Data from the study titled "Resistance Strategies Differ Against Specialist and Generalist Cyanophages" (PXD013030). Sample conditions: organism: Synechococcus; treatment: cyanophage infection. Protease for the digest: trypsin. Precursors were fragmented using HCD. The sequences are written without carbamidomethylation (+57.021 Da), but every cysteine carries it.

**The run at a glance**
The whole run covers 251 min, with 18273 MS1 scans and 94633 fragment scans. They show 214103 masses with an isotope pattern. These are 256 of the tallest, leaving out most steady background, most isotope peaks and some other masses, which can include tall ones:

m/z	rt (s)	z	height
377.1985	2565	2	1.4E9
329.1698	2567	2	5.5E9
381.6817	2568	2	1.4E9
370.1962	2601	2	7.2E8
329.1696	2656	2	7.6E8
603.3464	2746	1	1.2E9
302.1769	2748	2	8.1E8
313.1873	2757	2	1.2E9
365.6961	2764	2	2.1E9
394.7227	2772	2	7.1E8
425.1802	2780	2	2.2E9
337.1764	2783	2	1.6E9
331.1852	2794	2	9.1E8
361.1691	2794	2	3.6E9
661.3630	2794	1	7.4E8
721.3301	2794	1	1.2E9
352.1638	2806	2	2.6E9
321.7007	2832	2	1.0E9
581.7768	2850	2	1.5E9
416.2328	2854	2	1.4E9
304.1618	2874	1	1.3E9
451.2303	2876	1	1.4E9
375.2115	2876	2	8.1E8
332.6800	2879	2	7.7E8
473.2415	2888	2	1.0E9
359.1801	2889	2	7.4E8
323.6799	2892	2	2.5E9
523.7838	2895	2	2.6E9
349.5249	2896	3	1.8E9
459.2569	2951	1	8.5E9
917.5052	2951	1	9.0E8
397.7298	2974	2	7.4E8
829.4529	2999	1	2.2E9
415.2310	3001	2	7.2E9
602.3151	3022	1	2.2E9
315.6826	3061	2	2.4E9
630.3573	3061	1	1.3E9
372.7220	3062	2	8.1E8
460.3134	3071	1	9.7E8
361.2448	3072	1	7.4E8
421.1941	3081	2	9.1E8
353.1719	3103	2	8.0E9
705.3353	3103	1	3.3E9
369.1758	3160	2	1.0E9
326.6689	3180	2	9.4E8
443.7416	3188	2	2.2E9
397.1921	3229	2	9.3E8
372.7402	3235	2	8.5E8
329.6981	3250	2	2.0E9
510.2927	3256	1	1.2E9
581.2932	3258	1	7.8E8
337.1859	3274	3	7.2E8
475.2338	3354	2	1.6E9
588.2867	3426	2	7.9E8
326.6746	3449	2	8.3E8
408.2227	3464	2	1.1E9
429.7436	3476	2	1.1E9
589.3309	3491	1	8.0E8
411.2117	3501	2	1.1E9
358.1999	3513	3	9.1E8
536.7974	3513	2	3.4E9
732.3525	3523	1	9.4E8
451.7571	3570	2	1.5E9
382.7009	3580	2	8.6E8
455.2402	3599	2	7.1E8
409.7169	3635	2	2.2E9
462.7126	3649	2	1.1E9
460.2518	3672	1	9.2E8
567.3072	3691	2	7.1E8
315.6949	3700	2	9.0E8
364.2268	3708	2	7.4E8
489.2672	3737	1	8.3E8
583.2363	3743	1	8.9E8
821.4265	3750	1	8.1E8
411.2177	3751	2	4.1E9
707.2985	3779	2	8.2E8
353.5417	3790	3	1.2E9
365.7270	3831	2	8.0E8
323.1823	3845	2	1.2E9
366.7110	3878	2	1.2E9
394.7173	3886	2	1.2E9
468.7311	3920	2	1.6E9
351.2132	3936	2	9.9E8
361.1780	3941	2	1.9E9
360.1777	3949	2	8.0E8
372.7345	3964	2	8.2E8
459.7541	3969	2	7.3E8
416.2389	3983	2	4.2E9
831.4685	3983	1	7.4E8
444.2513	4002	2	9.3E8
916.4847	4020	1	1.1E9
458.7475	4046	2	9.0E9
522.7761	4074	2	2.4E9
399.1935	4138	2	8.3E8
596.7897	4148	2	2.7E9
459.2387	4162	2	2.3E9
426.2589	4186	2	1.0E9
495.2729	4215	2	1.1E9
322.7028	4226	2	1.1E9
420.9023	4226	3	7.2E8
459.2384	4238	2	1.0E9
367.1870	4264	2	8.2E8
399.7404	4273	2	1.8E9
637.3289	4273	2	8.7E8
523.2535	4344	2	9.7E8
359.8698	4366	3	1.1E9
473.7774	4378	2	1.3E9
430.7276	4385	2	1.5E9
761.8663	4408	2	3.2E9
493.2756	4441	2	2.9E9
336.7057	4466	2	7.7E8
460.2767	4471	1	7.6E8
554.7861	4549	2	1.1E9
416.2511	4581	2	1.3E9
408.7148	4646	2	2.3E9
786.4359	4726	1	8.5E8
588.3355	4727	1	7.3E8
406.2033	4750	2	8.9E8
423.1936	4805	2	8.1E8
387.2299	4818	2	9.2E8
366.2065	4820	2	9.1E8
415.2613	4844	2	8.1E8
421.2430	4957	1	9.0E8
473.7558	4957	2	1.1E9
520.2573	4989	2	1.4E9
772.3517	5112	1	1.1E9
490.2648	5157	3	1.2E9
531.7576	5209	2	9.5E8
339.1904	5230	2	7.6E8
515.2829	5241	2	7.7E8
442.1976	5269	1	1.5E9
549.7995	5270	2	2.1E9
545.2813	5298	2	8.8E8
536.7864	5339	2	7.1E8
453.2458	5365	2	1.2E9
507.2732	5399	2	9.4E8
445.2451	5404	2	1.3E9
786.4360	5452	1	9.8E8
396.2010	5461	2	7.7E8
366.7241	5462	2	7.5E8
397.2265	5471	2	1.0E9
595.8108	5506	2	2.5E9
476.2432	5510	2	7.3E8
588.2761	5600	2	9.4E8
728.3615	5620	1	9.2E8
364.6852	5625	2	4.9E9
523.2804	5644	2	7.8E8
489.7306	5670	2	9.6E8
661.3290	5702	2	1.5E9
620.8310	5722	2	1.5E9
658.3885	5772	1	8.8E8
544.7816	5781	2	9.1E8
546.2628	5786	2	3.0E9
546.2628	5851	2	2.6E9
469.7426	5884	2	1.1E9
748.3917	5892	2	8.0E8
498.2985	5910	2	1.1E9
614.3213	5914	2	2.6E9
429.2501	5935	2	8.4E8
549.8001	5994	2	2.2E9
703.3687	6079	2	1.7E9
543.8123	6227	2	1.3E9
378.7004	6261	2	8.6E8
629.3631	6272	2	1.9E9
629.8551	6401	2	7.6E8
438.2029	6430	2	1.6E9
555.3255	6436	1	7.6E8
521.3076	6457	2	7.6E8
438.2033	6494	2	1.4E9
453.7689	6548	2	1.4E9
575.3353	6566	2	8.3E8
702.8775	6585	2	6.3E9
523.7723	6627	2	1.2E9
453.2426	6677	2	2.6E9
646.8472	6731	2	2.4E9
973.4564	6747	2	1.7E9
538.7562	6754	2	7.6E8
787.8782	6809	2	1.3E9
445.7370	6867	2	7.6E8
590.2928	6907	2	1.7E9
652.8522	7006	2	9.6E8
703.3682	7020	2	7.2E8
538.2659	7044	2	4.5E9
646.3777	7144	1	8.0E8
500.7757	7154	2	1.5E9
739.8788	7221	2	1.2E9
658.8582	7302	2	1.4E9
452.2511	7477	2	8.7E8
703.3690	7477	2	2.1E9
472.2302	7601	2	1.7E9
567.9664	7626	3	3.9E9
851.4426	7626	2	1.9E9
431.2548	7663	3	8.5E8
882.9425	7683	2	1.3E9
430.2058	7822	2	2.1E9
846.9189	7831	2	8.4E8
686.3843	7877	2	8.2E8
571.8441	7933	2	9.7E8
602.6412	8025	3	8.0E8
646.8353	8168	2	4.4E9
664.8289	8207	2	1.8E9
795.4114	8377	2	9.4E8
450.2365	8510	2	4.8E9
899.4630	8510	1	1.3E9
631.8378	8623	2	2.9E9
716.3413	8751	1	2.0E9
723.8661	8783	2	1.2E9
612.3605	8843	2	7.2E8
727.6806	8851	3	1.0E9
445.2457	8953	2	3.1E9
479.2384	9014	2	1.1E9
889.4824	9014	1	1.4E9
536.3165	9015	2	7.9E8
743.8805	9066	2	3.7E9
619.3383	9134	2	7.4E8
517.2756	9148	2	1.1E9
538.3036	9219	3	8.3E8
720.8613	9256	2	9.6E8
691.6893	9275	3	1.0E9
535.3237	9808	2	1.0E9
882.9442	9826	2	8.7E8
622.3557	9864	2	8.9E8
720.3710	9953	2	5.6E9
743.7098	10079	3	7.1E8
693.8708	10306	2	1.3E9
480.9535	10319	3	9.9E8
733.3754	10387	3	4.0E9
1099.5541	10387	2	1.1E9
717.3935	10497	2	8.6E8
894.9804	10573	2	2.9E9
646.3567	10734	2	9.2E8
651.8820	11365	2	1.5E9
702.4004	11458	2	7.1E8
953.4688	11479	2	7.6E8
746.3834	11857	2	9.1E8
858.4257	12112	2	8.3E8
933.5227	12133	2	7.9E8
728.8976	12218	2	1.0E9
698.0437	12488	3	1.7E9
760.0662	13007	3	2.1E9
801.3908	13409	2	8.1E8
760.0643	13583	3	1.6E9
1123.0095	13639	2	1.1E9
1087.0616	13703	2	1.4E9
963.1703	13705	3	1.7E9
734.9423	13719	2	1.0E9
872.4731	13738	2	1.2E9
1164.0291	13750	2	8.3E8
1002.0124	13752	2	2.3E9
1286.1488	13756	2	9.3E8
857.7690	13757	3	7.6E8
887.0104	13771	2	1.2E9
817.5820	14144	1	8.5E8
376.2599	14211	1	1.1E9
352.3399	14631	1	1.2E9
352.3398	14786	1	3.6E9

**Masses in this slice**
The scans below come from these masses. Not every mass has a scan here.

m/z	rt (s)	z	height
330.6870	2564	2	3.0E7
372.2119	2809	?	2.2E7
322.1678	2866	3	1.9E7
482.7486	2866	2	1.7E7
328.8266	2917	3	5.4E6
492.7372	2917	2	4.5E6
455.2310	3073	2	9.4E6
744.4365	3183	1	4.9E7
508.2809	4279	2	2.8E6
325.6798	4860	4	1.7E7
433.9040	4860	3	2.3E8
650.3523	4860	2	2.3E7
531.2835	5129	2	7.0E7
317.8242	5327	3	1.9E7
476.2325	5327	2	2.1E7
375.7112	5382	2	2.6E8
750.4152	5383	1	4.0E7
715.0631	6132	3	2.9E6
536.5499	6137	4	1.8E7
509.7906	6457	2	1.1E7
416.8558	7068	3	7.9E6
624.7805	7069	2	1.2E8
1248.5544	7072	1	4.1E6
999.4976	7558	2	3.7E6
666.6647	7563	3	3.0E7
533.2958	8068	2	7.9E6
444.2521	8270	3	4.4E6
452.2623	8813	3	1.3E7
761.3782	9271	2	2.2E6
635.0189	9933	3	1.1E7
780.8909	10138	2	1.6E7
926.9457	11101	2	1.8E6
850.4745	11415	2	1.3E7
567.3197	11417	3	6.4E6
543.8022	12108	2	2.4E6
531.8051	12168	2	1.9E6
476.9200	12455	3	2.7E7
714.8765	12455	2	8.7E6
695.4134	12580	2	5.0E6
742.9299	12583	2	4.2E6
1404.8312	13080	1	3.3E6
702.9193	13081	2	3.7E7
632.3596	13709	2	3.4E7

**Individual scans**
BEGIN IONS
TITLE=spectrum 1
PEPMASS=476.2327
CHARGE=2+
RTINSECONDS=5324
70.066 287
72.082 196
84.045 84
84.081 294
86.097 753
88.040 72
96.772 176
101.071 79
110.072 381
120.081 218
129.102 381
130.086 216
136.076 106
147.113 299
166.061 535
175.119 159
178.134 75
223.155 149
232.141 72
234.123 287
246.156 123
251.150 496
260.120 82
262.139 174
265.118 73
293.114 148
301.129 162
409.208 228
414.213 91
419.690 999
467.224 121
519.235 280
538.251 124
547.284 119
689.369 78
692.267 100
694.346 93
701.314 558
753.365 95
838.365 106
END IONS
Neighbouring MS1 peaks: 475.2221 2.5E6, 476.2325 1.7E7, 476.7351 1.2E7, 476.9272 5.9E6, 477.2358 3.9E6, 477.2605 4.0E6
Best candidate: IHYEFDK
Match confidence: 99%
Annotated peaks: 147.11 [y1], 262.14 [y2], 409.21 [y3], 538.25 [y4], 701.31 [y5], 838.37 [y6], 419.69 [y6^2], 251.15 [b2], 414.21 [b3], 129.10 [y1-18], 130.09 [y1-17], 223.16 [a2], 467.22 [parent-18^2], 265.12 [YE-28 internal], 293.11 [YE internal], 301.13 [HY internal], 84.05 [imm. E-18], 84.08 [imm. K-17], 86.10 [imm. L/I], 88.04 [imm. D], 110.07 [imm. H], 120.08 [imm. F], 136.08 [imm. Y]

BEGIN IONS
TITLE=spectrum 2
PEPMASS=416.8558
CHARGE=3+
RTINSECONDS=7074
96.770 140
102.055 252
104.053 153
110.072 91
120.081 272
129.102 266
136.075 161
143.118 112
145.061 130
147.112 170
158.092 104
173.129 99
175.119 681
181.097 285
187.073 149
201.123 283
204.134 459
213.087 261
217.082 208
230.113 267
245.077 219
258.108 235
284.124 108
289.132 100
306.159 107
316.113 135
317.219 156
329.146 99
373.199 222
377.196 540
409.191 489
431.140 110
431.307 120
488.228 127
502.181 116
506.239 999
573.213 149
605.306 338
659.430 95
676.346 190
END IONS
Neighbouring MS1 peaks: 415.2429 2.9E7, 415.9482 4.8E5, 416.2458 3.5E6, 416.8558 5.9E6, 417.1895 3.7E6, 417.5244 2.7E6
Best candidate: DEADAAAVEAMR
Match confidence: 99%
Annotated peaks: 175.12 [y1], 306.16 [y2], 377.20 [y3], 506.24 [y4], 605.31 [y5], 676.35 [y6], 245.08 [b2], 316.11 [b3], 431.14 [b4], 502.18 [b5], 573.21 [b6], 158.09 [y1-17], 289.13 [y2-17], 488.23 [y4-18], 217.08 [a2], 187.07 [AD internal], 258.11 [ADA internal], 329.15 [ADAA internal], 102.06 [imm. E], 104.05 [imm. M]

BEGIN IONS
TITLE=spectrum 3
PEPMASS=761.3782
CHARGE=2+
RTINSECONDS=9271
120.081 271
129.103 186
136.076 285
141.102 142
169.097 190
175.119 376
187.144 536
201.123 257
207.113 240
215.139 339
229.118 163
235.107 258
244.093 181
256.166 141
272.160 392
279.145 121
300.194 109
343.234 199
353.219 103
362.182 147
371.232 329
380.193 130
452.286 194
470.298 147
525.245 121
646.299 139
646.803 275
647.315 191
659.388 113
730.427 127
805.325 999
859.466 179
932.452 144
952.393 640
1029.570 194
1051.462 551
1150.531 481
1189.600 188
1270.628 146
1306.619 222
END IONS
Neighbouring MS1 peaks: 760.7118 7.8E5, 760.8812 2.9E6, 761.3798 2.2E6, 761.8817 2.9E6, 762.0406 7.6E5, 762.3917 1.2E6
Best candidate: TVGIVVFPGSNCDR as its M+1 isotope
Match confidence: 90%
Annotated peaks: 175.12 [y1], 805.33 [y7], 952.39 [y8], 1051.46 [y9], 1150.53 [y10], 201.12 [b2], 371.23 [b4], 470.30 [b5], 353.22 [b4-18], 452.29 [b5-18], 343.23 [a4], 120.08 [imm. F]

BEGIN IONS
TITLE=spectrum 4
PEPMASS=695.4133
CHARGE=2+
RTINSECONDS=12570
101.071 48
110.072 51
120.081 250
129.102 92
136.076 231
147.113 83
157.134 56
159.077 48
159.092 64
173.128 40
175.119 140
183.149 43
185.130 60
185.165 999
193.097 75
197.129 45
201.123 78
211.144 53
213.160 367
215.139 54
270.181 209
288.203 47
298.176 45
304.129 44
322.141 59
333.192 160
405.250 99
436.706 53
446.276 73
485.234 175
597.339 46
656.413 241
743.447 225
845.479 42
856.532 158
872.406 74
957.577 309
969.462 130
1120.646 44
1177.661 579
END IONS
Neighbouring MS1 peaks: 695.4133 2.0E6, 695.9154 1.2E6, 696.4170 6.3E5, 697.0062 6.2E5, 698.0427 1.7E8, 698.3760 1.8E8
Best candidate: LVGYTLSPLLWK
Match confidence: 99%
Annotated peaks: 147.11 [y1], 333.19 [y2], 446.28 [y3], 656.41 [y5], 743.45 [y6], 856.53 [y7], 957.58 [y8], 1120.65 [y9], 1177.66 [y10], 213.16 [b2], 270.18 [b3], 129.10 [y1-18], 185.17 [a2], 173.13 [LS-28 internal], 183.15 [PL-28 internal], 197.13 [TL-18 internal], 201.12 [LS internal], 211.14 [PL internal], 215.14 [TL internal], 298.18 [LSP internal], 304.13 [GYT-18 internal], 322.14 [GYT internal], 136.08 [imm. Y], 159.09 [imm. W]

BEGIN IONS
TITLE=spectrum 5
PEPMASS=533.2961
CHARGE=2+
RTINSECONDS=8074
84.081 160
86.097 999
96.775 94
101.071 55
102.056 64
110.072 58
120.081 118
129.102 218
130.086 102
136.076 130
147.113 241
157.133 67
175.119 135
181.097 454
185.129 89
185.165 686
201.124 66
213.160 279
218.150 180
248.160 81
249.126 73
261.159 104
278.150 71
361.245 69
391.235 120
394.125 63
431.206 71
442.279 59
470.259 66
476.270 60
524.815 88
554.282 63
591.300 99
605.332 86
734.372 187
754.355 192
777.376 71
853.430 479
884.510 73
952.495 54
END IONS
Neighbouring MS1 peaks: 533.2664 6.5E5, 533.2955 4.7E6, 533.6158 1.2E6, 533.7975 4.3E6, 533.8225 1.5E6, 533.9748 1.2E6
Best candidate: LVVYDDLTK
Match confidence: 99%
Annotated peaks: 147.11 [y1], 248.16 [y2], 361.25 [y3], 476.27 [y4], 591.30 [y5], 754.36 [y6], 853.43 [y7], 952.50 [y8], 213.16 [b2], 129.10 [y1-18], 130.09 [y1-17], 185.17 [a2], 394.13 [YDD internal], 84.08 [imm. K-17], 86.10 [imm. L/I], 136.08 [imm. Y]

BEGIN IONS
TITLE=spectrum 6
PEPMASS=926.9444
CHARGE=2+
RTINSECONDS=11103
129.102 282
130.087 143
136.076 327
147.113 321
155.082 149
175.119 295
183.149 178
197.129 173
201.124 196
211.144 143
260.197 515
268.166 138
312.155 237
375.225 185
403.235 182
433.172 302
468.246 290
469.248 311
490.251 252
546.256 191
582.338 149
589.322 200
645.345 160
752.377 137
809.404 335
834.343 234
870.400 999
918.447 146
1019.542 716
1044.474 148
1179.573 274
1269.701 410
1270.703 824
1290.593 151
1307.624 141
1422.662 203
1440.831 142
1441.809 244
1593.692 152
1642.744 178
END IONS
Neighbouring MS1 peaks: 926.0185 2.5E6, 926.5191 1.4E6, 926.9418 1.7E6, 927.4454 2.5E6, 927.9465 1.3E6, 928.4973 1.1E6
Best candidate: LPGYNECPLGYVN(+0.98)DLK
Match confidence: 99%
Annotated peaks: 147.11 [y1], 260.20 [y2], 375.23 [y3], 490.25 [y4], 589.32 [y5], 752.38 [y6], 809.40 [y7], 1019.54 [y9], 1179.57 [y10], 1422.66 [y12], 1642.74 [y14], 870.40 [y15^2], 211.14 [b2], 268.17 [b3], 834.34 [b7], 1044.47 [b9], 1593.69 [b14], 129.10 [y1-18], 130.09 [y1-17], 1290.59 [y11-18], 183.15 [a2], 155.08 [PG internal], 136.08 [imm. Y]

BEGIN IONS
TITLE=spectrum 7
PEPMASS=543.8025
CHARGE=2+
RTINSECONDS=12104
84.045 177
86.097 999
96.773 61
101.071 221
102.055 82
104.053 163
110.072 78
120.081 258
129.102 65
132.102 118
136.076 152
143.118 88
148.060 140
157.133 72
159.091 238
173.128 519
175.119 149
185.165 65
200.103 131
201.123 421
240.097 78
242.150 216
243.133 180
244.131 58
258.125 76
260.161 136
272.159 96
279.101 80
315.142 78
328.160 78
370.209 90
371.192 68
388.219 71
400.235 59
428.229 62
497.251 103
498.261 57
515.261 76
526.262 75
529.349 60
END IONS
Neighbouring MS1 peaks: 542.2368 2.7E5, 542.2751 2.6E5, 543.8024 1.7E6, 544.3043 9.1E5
Best candidate: SIAWGIAQQL
Match confidence: 99%
Annotated peaks: 132.10 [y1], 260.16 [y2], 388.22 [y3], 201.12 [b2], 272.16 [b3], 515.26 [b5], 242.15 [y2-18], 243.13 [y2-17], 370.21 [y3-18], 371.19 [y3-17], 497.25 [b5-18], 173.13 [a2], 200.10 [AQ internal], 258.13 [AW internal], 328.16 [AQQ internal], 428.23 [IAWG internal], 84.05 [imm. Q-17], 86.10 [imm. L/I], 101.07 [imm. Q], 159.09 [imm. W]

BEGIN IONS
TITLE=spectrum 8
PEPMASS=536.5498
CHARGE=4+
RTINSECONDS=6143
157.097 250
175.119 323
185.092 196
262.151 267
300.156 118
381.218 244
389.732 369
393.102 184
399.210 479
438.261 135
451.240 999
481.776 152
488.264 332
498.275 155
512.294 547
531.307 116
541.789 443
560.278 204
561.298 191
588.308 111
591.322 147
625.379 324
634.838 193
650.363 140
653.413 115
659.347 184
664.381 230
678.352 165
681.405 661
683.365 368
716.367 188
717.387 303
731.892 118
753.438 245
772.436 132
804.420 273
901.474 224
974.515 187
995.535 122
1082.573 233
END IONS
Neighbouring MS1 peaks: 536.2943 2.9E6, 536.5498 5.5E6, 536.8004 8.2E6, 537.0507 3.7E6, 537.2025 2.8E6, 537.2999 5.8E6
Best candidate: KLRPGEPPSVSGGQQLLHSR
Match confidence: 99%
Annotated peaks: 175.12 [y1], 262.15 [y2], 399.21 [y3], 512.29 [y4], 625.38 [y5], 753.44 [y6], 995.54 [y9], 498.28 [y9^2], 1082.57 [y10], 541.79 [y10^2], 591.32 [y11^2], 634.84 [y12^2], 683.37 [y13^2], 731.89 [y14^2], 488.26 [y14^3], 681.41 [b6], 389.73 [b7^2], 438.26 [b8^2], 481.78 [b9^2], 531.31 [b10^2], 664.38 [b6-17], 381.22 [b7-17^2], 653.41 [a6], 157.10 [PS-28 internal], 185.09 [PS internal]

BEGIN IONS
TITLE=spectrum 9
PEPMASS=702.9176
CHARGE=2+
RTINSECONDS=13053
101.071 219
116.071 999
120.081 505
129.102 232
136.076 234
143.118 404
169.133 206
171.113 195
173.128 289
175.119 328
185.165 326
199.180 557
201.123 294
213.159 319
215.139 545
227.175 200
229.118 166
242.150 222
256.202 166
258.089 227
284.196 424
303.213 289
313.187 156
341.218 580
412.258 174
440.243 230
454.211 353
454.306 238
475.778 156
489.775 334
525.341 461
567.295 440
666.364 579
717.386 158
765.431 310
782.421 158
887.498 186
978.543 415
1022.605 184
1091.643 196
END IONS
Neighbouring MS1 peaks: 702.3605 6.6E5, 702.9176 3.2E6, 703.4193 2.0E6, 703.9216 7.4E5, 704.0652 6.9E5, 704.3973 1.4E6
Best candidate: VLQLAPCPVLVVP
Match confidence: 99%
Annotated peaks: 116.07 [y1], 215.14 [y2], 213.16 [b2], 341.22 [b3], 454.31 [b4], 525.34 [b5], 782.42 [b7], 978.54 [b9], 185.17 [a2], 313.19 [QLA internal], 454.21 [PCPV internal], 567.30 [PCPVL internal], 666.36 [PCPVLV internal], 101.07 [imm. Q]

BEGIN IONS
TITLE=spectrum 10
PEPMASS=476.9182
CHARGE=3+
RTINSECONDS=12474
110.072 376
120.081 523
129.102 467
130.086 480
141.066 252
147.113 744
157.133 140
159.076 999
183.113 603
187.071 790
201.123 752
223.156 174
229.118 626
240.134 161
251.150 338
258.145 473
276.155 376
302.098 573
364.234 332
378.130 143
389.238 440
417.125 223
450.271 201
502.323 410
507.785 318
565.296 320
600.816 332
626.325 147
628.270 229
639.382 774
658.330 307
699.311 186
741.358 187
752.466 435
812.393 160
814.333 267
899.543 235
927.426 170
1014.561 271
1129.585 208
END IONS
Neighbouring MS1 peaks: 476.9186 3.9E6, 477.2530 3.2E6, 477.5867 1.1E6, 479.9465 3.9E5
Best candidate: LDADDFLHIIEK
Match confidence: 99%
Annotated peaks: 147.11 [y1], 276.16 [y2], 389.24 [y3], 502.32 [y4], 639.38 [y5], 752.47 [y6], 899.54 [y7], 450.27 [y7^2], 1014.56 [y8], 507.79 [y8^2], 1129.59 [y9], 565.30 [y9^2], 600.82 [y10^2], 658.33 [y11^2], 229.12 [b2], 927.43 [b8], 129.10 [y1-18], 130.09 [y1-17], 258.15 [y2-18], 201.12 [a2], 159.08 [DA-28 internal], 187.07 [DA internal], 223.16 [LH-28 internal], 251.15 [LH internal], 302.10 [DAD internal], 364.23 [LHI internal], 378.13 [DDF internal], 417.13 [DADD internal], 110.07 [imm. H], 120.08 [imm. F]

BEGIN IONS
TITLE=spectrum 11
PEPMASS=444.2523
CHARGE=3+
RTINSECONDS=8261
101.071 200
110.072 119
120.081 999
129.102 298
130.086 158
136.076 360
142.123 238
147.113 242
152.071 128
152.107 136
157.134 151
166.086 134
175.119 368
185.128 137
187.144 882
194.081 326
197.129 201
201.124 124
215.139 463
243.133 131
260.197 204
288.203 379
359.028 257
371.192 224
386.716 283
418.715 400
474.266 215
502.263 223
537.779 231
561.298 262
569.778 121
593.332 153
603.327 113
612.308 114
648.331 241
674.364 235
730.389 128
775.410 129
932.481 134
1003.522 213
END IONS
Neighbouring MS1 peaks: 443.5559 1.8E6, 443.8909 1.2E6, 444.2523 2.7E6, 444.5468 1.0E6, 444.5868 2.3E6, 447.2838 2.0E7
Best candidate: LTIATTHFGELK
Match confidence: 50%
Runners-up: LTLATTHFGELK [50%]
The sequence fits with Ile and with Leu.
Annotated peaks for the leading candidate: 147.11 [y1], 260.20 [y2], 593.33 [y5], 730.39 [y6], 932.48 [y8], 1003.52 [y9], 502.26 [y9^2], 215.14 [b2], 129.10 [y1-18], 130.09 [y1-17], 197.13 [b2-18], 187.14 [a2], 157.13 [IA-28 internal], 185.13 [IA internal], 243.13 [EL internal], 110.07 [imm. H], 120.08 [imm. F]

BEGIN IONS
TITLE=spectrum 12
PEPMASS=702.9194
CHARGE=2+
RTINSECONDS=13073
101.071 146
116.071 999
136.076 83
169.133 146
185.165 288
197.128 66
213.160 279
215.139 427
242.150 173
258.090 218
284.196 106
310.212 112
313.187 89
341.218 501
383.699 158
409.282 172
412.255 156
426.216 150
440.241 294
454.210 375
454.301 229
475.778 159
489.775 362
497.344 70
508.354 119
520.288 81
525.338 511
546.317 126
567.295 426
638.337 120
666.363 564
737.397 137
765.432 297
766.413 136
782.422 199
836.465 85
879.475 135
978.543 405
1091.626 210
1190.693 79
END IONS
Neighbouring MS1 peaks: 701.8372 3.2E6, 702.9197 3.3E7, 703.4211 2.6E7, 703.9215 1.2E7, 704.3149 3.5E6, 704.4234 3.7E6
Same precursor as scan 9 and at about the same time. The peaks in common include scan 9's b2, b3, b4, b5, b7, b9, y1 and y2.
Best candidate: VLQLAPCPVLVVP
Match confidence: 99%
Annotated peaks: 116.07 [y1], 215.14 [y2], 213.16 [b2], 341.22 [b3], 454.30 [b4], 525.34 [b5], 782.42 [b7], 879.48 [b8], 978.54 [b9], 1091.63 [b10], 1190.69 [b11], 197.13 [y2-18], 409.28 [y4-18], 185.17 [a2], 497.34 [a5], 242.15 [LQ internal], 258.09 [PC internal], 310.21 [PVL internal], 313.19 [QLA internal], 454.21 [PCPV internal], 567.30 [PCPVL internal], 666.36 [PCPVLV internal], 101.07 [imm. Q]

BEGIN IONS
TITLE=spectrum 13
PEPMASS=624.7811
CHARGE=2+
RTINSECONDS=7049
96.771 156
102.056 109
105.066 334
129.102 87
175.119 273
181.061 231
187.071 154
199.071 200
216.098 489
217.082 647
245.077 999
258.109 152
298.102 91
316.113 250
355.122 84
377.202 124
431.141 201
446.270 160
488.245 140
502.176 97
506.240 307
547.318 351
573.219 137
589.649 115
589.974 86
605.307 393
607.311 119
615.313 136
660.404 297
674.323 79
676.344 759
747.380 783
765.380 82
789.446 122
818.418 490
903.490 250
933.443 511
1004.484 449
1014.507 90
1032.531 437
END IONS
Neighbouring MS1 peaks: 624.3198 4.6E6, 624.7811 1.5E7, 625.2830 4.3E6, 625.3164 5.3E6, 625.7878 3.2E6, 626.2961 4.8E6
The same neutral mass as scan 2, in a different charge state and at about the same time. Shared peaks include that scan's b3, b4, b5, b6, y1, y4, y5 and y6.
Best candidate: DEADAAAVEAMR
Match confidence: 99%
Annotated peaks: 175.12 [y1], 506.24 [y4], 605.31 [y5], 676.34 [y6], 747.38 [y7], 818.42 [y8], 933.44 [y9], 1004.48 [y10], 245.08 [b2], 316.11 [b3], 431.14 [b4], 502.18 [b5], 573.22 [b6], 298.10 [b3-18], 217.08 [a2], 187.07 [AD internal], 258.11 [ADA internal], 102.06 [imm. E]

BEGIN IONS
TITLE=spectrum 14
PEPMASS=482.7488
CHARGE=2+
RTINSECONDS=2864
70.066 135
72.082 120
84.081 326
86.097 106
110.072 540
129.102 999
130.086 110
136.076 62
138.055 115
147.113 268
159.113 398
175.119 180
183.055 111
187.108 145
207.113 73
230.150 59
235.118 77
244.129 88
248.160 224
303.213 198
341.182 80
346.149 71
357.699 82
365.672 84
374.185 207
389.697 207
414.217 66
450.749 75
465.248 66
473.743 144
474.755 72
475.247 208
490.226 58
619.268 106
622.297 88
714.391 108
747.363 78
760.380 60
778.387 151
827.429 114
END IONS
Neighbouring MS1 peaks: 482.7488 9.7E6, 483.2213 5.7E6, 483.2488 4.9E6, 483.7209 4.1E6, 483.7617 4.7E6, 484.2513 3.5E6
Best candidate: SVGVM(+15.99)GDKR
Match confidence: 90%
Runners-up: HPEYYKK [10%]
More than one peptide fits the precursor and some of the fragments.
Annotated peaks for the leading candidate: 175.12 [y1], 303.21 [y2], 622.30 [y5], 778.39 [y7], 389.70 [y7^2], 187.11 [b2], 244.13 [b3], 714.39 [y7-64], 760.38 [y7-18], 357.70 [y7-64^2], 159.11 [a2], 450.75 [parent-64^2], 473.74 [parent-18^2], 72.08 [imm. V], 84.08 [imm. K-17]

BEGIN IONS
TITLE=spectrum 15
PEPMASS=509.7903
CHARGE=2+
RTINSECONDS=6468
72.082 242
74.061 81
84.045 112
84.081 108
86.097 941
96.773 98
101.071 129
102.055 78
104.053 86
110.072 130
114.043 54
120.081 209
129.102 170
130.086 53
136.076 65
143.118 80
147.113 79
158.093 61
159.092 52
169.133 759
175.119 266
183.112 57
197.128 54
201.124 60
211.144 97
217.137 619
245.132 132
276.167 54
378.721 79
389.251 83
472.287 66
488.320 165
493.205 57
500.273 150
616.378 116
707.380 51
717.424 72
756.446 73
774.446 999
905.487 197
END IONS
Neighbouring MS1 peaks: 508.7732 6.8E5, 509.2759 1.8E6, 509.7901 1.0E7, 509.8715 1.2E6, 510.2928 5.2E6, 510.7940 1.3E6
Best candidate: LMGTQVITR
Match confidence: 50%
Runners-up: IMGTQVITR [50%]
The sequence fits with Ile and with Leu.
Annotated peaks for the leading candidate: 175.12 [y1], 276.17 [y2], 389.25 [y3], 488.32 [y4], 616.38 [y5], 717.42 [y6], 774.45 [y7], 905.49 [y8], 245.13 [b2], 158.09 [y1-17], 378.72 [y7-18^2], 217.14 [a2], 72.08 [imm. V], 74.06 [imm. T], 84.05 [imm. Q-17], 86.10 [imm. L/I], 101.07 [imm. Q], 104.05 [imm. M]

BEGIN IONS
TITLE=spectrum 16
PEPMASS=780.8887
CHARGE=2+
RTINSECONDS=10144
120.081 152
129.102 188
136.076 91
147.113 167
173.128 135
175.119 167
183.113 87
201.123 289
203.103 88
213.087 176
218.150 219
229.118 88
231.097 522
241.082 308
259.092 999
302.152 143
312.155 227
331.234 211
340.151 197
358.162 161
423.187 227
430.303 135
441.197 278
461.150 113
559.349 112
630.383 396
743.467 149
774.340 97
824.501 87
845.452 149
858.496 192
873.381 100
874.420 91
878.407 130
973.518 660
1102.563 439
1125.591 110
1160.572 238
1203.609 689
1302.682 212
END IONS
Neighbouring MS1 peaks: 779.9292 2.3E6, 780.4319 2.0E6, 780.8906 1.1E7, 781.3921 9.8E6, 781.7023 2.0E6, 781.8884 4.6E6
Best candidate: EEVTEDDIAEVIAK
Match confidence: 99%
Annotated peaks: 147.11 [y1], 218.15 [y2], 331.23 [y3], 430.30 [y4], 559.35 [y5], 630.38 [y6], 743.47 [y7], 858.50 [y8], 973.52 [y9], 1102.56 [y10], 1203.61 [y11], 1302.68 [y12], 259.09 [b2], 358.16 [b3], 129.10 [y1-18], 201.12 [y2-17], 241.08 [b2-18], 340.15 [b3-18], 441.20 [b4-18], 231.10 [a2], 229.12 [EV internal], 461.15 [TEDD internal]

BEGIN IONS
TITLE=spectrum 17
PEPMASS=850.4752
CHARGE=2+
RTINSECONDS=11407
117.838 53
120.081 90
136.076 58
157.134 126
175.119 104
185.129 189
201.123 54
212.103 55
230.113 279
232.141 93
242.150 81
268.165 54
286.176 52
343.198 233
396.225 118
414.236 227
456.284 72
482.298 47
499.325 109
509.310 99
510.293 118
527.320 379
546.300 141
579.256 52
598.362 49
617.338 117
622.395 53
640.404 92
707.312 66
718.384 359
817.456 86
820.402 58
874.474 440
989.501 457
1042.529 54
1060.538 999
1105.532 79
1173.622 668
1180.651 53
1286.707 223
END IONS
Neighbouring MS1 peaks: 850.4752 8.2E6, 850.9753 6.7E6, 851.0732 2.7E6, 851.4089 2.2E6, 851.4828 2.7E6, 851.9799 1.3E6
Best candidate: AITQLIADGVTASNLGR
Match confidence: 99%
Annotated peaks: 175.12 [y1], 232.14 [y2], 546.30 [y5], 617.34 [y6], 718.38 [y7], 817.46 [y8], 874.47 [y9], 989.50 [y10], 1060.54 [y11], 1173.62 [y12], 1286.71 [y13], 185.13 [b2], 286.18 [b3], 414.24 [b4], 527.32 [b5], 640.40 [b6], 1042.53 [y11-18], 268.17 [b3-18], 396.23 [b4-18], 509.31 [b5-18], 510.29 [b5-17], 622.40 [b6-18], 157.13 [a2], 499.33 [a5], 201.12 [VT internal], 212.10 [TQ-18 internal], 230.11 [TQ internal], 242.15 [QL internal], 343.20 [ITQ internal], 456.28 [ITQL internal]

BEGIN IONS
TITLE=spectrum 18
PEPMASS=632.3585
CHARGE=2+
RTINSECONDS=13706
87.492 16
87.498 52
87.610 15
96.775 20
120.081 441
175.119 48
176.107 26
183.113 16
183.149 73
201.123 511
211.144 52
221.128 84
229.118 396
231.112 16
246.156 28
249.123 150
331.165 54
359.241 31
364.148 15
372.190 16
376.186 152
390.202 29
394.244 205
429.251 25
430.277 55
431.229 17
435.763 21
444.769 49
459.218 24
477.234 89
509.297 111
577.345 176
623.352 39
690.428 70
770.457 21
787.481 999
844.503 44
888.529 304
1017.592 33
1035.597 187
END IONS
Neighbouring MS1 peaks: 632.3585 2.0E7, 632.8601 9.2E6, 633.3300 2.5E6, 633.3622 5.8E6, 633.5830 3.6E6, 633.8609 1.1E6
Best candidate: DLFTPLFAIAR
Match confidence: 90%
Runners-up: DLFTPIFAIAR [10%]
The sequence fits with Ile and with Leu.
Annotated peaks for the leading candidate: 175.12 [y1], 246.16 [y2], 359.24 [y3], 430.28 [y4], 577.35 [y5], 690.43 [y6], 787.48 [y7], 394.24 [y7^2], 888.53 [y8], 444.77 [y8^2], 1035.60 [y9], 229.12 [b2], 376.19 [b3], 477.23 [b4], 770.46 [y7-17], 435.76 [y8-18^2], 1017.59 [y9-18], 509.30 [y9-18^2], 201.12 [a2], 623.35 [parent-18^2], 183.15 [PL-28 internal], 211.14 [PL internal], 221.13 [FT-28 internal], 231.11 [FT-18 internal], 249.12 [FT internal], 429.25 [PLFA internal], 120.08 [imm. F]

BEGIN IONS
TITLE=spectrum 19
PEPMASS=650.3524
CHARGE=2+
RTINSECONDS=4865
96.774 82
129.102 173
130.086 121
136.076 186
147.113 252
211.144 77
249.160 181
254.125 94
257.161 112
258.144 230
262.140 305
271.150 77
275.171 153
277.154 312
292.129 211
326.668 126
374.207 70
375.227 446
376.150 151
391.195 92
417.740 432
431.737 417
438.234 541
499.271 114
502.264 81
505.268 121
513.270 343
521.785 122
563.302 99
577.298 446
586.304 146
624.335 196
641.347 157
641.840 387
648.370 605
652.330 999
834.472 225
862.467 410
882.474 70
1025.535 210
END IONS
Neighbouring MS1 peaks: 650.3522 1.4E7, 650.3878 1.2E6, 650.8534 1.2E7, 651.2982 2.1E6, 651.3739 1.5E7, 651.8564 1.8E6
Best candidate: NRFPHPIYQK
Match confidence: 99%
Annotated peaks: 147.11 [y1], 275.17 [y2], 438.23 [y3], 648.37 [y5], 882.47 [y7], 271.15 [b2], 652.33 [b5], 326.67 [b5^2], 862.47 [b7], 431.74 [b7^2], 1025.54 [b8], 513.27 [b8^2], 577.30 [b9^2], 129.10 [y1-18], 130.09 [y1-17], 257.16 [y2-18], 258.14 [y2-17], 254.13 [b2-17], 624.34 [a5], 834.47 [a7], 641.35 [parent-18^2], 641.84 [parent-17^2], 211.14 [PI internal], 249.16 [IY-28 internal], 277.15 [IY internal], 292.13 [YQ internal], 374.21 [PIY internal], 502.26 [PIYQ internal], 136.08 [imm. Y]

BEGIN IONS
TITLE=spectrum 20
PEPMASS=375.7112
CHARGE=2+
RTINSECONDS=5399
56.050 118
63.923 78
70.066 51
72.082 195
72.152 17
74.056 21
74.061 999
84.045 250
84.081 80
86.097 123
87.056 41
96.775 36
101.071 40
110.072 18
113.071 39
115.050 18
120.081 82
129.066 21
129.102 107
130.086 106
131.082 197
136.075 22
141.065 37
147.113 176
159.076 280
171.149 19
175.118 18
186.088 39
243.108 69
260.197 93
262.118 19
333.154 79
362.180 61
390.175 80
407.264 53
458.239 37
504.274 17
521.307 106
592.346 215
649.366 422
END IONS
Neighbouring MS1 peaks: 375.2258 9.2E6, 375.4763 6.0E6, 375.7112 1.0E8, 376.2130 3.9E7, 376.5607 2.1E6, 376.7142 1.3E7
Best candidate: TGANFLK
Match confidence: 99%
Annotated peaks: 147.11 [y1], 260.20 [y2], 407.26 [y3], 521.31 [y4], 592.35 [y5], 649.37 [y6], 159.08 [b2], 129.10 [y1-18], 130.09 [y1-17], 141.07 [b2-18], 74.06 [a1], 131.08 [a2], 101.07 [GA-28 internal], 129.07 [GA internal], 186.09 [AN internal], 243.11 [GAN internal], 262.12 [NF internal], 333.15 [ANF internal], 390.18 [GANF internal], 84.08 [imm. K-17], 86.10 [imm. L/I], 87.06 [imm. N], 120.08 [imm. F]

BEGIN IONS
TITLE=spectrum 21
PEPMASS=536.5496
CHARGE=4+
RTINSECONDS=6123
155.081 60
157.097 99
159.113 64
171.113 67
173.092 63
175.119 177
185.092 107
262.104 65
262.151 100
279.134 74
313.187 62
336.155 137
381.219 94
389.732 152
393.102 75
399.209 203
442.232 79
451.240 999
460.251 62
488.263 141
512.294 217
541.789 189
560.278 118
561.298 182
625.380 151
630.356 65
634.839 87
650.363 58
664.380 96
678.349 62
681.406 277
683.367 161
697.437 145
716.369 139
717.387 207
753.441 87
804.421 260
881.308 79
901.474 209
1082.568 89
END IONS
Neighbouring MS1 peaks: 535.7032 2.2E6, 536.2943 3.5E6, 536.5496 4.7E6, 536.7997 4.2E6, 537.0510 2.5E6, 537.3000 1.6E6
The same precursor as scan 8 and at about the same time. Recurring here: that scan's y4, y5, y6, y10, y10^2, y12^2, y13^2 and y14^3.
Best candidate: KLRPGEPPSVSGGQQLLHSR
Match confidence: 99%
Annotated peaks: 175.12 [y1], 262.15 [y2], 399.21 [y3], 512.29 [y4], 625.38 [y5], 753.44 [y6], 1082.57 [y10], 541.79 [y10^2], 634.84 [y12^2], 683.37 [y13^2], 488.26 [y14^3], 681.41 [b6], 389.73 [b7^2], 664.38 [b6-17], 381.22 [b7-17^2]

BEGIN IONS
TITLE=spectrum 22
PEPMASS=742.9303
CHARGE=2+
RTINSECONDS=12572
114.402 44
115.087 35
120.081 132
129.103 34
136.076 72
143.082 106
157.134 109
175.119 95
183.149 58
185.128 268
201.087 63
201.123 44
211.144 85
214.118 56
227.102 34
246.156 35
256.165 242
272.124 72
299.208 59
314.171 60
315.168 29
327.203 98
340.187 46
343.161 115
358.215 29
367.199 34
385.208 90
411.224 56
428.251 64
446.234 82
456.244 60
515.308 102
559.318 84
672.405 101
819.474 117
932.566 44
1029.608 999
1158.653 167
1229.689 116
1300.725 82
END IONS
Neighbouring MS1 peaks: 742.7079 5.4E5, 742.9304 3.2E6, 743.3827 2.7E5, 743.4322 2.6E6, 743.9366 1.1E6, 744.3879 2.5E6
Best candidate: not identified

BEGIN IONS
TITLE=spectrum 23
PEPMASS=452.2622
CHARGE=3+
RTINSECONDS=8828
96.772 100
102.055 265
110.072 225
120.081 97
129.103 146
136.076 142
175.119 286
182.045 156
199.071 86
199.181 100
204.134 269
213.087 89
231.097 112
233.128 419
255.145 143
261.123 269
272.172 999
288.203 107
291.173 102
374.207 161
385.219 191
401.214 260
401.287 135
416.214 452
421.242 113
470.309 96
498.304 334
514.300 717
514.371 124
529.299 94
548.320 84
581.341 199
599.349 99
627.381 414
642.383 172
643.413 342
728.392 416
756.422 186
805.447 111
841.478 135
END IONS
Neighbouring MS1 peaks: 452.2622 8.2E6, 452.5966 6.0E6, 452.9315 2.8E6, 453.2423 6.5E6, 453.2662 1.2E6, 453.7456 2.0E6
Best candidate: K(+14.02)GGAGITELLEPR
Match confidence: 40%
Annotated peaks: 175.12 [y1], 272.17 [y2], 401.21 [y3], 514.30 [y4], 627.38 [y5], 756.42 [y6], 385.22 [b5], 498.30 [b6], 599.35 [b7], 728.39 [b8], 841.48 [b9], 421.24 [b9^2], 255.15 [y2-17], 120.08 [b3-18^2], 581.34 [b7-18], 291.17 [b7-18^2], 470.31 [a6], 213.09 [TE-18 internal], 231.10 [TE internal], 102.06 [imm. E]

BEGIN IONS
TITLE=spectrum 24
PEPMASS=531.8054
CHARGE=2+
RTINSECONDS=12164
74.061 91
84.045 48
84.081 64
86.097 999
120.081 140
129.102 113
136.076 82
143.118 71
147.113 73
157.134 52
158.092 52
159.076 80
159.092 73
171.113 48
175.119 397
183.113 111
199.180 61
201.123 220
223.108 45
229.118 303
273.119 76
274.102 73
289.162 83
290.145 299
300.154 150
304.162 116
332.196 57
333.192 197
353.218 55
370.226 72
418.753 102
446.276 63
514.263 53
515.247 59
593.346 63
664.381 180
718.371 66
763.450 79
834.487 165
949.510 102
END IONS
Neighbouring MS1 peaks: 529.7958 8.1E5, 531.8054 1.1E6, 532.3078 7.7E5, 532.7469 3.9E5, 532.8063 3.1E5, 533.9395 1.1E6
Best candidate: LDAVAFLWK
Match confidence: 99%
Annotated peaks: 147.11 [y1], 333.19 [y2], 446.28 [y3], 593.35 [y4], 664.38 [y5], 763.45 [y6], 834.49 [y7], 949.51 [y8], 229.12 [b2], 300.15 [b3], 129.10 [y1-18], 201.12 [a2], 143.12 [AV-28 internal], 171.11 [AV internal], 332.20 [AFL internal], 84.08 [imm. K-17], 86.10 [imm. L/I], 120.08 [imm. F], 159.09 [imm. W]

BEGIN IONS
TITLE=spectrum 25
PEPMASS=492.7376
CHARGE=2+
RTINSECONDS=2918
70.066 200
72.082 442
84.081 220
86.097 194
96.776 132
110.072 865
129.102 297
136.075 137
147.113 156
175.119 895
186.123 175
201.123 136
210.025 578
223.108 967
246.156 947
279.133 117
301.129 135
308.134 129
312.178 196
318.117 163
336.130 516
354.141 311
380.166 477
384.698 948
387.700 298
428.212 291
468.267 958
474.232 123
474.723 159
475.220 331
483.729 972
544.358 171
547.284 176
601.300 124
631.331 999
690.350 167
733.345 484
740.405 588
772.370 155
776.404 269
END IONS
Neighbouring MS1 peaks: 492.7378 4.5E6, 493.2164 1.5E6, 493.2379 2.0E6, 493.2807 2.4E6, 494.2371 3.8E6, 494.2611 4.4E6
Best candidate: ESHYGVHR
Match confidence: 99%
Annotated peaks: 175.12 [y1], 312.18 [y2], 468.27 [y4], 631.33 [y5], 384.70 [y6^2], 428.21 [y7^2], 354.14 [b3], 336.13 [b3-18], 483.73 [parent-18^2], 301.13 [HY internal], 72.08 [imm. V], 110.07 [imm. H], 136.08 [imm. Y]

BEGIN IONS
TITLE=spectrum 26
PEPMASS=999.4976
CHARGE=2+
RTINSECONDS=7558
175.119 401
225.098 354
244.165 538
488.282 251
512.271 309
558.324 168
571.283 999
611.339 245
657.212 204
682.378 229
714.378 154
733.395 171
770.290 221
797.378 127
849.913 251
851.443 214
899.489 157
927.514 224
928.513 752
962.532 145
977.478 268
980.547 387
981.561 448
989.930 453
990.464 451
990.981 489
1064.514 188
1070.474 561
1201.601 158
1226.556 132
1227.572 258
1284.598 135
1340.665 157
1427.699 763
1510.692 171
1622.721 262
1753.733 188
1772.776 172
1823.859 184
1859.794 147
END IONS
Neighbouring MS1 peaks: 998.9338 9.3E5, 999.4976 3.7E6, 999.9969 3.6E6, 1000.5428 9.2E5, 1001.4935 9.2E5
Best candidate: LGERDPETGDLTPEAIER
Match confidence: 90%
Annotated peaks: 175.12 [y1], 488.28 [y4], 714.38 [y6], 928.51 [y8], 1201.60 [y11], 1427.70 [y13], 849.91 [y15^2], 571.28 [b5], 797.38 [b7], 1070.47 [b10], 1284.60 [b12], 1510.69 [b14], 1823.86 [b17], 990.98 [parent-17^2]

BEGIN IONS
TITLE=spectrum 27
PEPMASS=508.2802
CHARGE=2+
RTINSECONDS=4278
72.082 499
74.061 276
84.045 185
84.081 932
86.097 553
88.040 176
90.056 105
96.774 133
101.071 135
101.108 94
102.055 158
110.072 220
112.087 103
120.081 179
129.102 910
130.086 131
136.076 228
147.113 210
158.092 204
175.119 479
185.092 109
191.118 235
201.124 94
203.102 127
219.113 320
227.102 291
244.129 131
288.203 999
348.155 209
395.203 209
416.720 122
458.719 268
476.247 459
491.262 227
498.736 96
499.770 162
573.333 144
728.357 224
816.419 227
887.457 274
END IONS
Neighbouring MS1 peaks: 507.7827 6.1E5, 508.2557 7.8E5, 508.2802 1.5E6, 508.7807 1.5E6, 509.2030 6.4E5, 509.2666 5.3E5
Best candidate: KANEGIDLR
Match confidence: 99%
Annotated peaks: 175.12 [y1], 288.20 [y2], 573.33 [y5], 816.42 [y7], 887.46 [y8], 728.36 [b7], 158.09 [y1-17], 101.11 [a1], 499.77 [parent-17^2], 84.05 [imm. E-18], 84.08 [imm. K-17], 86.10 [imm. L/I], 88.04 [imm. D], 102.06 [imm. E], 112.09 [imm. R-17]

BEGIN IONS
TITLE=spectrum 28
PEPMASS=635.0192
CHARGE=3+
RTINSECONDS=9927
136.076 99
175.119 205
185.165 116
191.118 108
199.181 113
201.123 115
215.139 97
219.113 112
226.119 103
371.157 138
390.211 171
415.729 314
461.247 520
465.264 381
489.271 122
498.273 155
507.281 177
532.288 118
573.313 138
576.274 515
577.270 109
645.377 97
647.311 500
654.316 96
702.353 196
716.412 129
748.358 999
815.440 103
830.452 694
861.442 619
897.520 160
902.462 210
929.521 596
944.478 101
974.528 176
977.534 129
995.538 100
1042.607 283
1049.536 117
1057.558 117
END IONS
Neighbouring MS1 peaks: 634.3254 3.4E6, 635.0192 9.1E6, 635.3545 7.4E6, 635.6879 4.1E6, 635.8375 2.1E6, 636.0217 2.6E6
Best candidate: PTHPVLANVLLTADAGTGR
Match confidence: 99%
Annotated peaks: 175.12 [y1], 390.21 [y4], 461.25 [y5], 576.27 [y6], 647.31 [y7], 748.36 [y8], 861.44 [y9], 974.53 [y10], 532.29 [b5], 645.38 [b6], 716.41 [b7], 830.45 [b8], 415.73 [b8^2], 929.52 [b9], 465.26 [b9^2], 1042.61 [b10], 215.14 [LT internal]

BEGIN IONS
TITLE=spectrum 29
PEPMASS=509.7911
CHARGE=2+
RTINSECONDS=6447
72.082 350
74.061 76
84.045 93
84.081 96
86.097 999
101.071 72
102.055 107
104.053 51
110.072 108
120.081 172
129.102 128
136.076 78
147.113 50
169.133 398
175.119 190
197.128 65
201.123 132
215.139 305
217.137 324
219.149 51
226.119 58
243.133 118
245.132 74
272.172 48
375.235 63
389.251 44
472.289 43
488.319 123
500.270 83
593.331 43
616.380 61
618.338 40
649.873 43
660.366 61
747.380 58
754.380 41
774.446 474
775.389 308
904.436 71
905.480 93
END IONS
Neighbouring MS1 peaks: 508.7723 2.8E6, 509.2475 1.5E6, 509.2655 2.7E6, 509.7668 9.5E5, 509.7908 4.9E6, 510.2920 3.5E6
Best candidate: LMGTQVITR
Match confidence: 50%
Runners-up: IMGTQVITR [50%]
The sequence fits with Ile and with Leu.
Annotated peaks for the leading candidate: 175.12 [y1], 389.25 [y3], 488.32 [y4], 616.38 [y5], 774.45 [y7], 905.48 [y8], 245.13 [b2], 217.14 [a2], 197.13 [IT-18 internal], 215.14 [IT internal], 72.08 [imm. V], 74.06 [imm. T], 84.05 [imm. Q-17], 86.10 [imm. L/I], 101.07 [imm. Q], 104.05 [imm. M]

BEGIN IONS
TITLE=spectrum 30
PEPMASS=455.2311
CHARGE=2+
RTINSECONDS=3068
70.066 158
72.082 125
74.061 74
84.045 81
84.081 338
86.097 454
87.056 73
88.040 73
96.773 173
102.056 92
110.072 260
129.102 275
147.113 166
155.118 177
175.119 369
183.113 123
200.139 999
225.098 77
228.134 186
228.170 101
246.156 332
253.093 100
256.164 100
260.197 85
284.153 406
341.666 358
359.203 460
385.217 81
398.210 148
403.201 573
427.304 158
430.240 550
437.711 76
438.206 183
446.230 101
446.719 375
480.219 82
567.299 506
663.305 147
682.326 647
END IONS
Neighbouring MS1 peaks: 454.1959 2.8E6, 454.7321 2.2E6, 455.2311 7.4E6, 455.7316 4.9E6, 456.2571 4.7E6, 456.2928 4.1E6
Best candidate: NIDHAPSR
Match confidence: 99%
Annotated peaks: 175.12 [y1], 359.20 [y3], 430.24 [y4], 567.30 [y5], 284.15 [y5^2], 682.33 [y6], 341.67 [y6^2], 398.21 [y7^2], 228.13 [b2], 480.22 [b4], 87.06 [a1], 200.14 [a2], 446.72 [parent-17^2], 225.10 [DH-28 internal], 253.09 [DH internal], 70.07 [imm. P], 86.10 [imm. L/I], 88.04 [imm. D], 110.07 [imm. H]

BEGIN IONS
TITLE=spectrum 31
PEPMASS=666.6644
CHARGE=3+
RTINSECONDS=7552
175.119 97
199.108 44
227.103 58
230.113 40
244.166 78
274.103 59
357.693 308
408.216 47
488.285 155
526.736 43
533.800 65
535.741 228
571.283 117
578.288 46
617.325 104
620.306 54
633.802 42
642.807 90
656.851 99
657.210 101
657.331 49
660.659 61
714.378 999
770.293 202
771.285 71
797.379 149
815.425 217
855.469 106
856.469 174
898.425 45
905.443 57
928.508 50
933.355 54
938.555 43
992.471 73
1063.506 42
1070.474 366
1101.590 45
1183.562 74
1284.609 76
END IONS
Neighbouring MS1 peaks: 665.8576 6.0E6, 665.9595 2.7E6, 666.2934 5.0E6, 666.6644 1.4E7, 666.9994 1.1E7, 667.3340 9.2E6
Same neutral mass as scan 26, at another charge and at about the same time. Shared peaks include scan 26's b5, b7, b10, b12, y1, y4, y6 and y8.
Best candidate: LGERDPETGDLTPEAIER
Match confidence: 99%
Annotated peaks: 175.12 [y1], 488.29 [y4], 617.33 [y5], 714.38 [y6], 357.69 [y6^2], 815.43 [y7], 408.22 [y7^2], 928.51 [y8], 571.28 [b5], 797.38 [b7], 898.43 [b8], 1070.47 [b10], 535.74 [b10^2], 1183.56 [b11], 1284.61 [b12], 642.81 [b12^2], 905.44 [y16-18^2], 526.74 [b10-18^2], 633.80 [b12-18^2], 660.66 [parent-18^3], 199.11 [TP internal], 227.10 [PE internal], 274.10 [TGD internal]

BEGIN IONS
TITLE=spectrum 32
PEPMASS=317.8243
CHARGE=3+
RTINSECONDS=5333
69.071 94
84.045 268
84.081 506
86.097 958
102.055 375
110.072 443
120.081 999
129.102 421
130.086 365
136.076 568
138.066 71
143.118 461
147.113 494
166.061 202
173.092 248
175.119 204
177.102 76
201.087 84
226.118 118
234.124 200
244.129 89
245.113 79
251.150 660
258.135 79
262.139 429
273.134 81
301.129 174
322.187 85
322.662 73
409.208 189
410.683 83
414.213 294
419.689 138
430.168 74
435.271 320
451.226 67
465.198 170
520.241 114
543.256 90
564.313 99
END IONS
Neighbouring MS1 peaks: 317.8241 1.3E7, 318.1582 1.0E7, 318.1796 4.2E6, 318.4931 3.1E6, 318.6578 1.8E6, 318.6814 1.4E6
Same neutral mass as scan 1, in a different charge state and at about the same time. Recurring here: scan 1's b2, b3, y1, y2, y3 and y6^2.
Best candidate: IHYEFDK
Match confidence: 99%
Annotated peaks: 147.11 [y1], 262.14 [y2], 409.21 [y3], 419.69 [y6^2], 251.15 [b2], 414.21 [b3], 543.26 [b4], 129.10 [y1-18], 130.09 [y1-17], 244.13 [y2-18], 245.11 [y2-17], 520.24 [y4-18], 410.68 [y6-18^2], 273.13 [HY-28 internal], 301.13 [HY internal], 84.05 [imm. E-18], 84.08 [imm. K-17], 86.10 [imm. L/I], 102.06 [imm. E], 110.07 [imm. H], 120.08 [imm. F], 136.08 [imm. Y]

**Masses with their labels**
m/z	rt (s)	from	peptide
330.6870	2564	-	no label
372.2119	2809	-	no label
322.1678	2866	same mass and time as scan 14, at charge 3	SVGVM(+15.99)GDKR
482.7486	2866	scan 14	SVGVM(+15.99)GDKR
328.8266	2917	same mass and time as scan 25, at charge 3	ESHYGVHR
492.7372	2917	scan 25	ESHYGVHR
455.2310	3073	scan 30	NIDHAPSR
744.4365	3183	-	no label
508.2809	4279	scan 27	KANEGIDLR
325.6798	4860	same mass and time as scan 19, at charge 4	NRFPHPIYQK
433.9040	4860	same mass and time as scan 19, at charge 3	NRFPHPIYQK
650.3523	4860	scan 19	NRFPHPIYQK
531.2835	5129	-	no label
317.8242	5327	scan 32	IHYEFDK
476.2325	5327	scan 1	IHYEFDK
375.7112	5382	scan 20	TGANFLK
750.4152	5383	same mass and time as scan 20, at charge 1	TGANFLK
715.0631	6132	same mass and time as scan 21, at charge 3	KLRPGEPPSVSGGQQLLHSR
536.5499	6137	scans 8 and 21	KLRPGEPPSVSGGQQLLHSR
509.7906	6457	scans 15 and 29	LMGTQVITR (I or L uncertain)
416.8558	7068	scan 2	DEADAAAVEAMR
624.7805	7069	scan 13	DEADAAAVEAMR
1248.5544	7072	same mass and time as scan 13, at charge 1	DEADAAAVEAMR
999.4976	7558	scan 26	LGERDPETGDLTPEAIER
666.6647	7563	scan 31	LGERDPETGDLTPEAIER
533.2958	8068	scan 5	LVVYDDLTK
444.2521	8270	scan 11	LTIATTHFGELK (I or L uncertain)
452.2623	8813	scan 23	K(+14.02)GGAGITELLEPR (only a guess)
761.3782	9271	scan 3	TVGIVVFPGSNCDR as its M+1 isotope
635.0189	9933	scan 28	PTHPVLANVLLTADAGTGR
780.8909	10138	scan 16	EEVTEDDIAEVIAK
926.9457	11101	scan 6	LPGYNECPLGYVN(+0.98)DLK
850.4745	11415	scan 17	AITQLIADGVTASNLGR
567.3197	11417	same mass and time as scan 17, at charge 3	AITQLIADGVTASNLGR
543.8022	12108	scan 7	SIAWGIAQQL
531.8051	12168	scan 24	LDAVAFLWK
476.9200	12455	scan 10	LDADDFLHIIEK
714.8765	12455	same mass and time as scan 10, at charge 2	LDADDFLHIIEK
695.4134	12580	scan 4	LVGYTLSPLLWK
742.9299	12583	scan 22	no label
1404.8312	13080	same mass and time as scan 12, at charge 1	VLQLAPCPVLVVP
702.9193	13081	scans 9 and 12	VLQLAPCPVLVVP
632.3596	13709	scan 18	DLFTPLFAIAR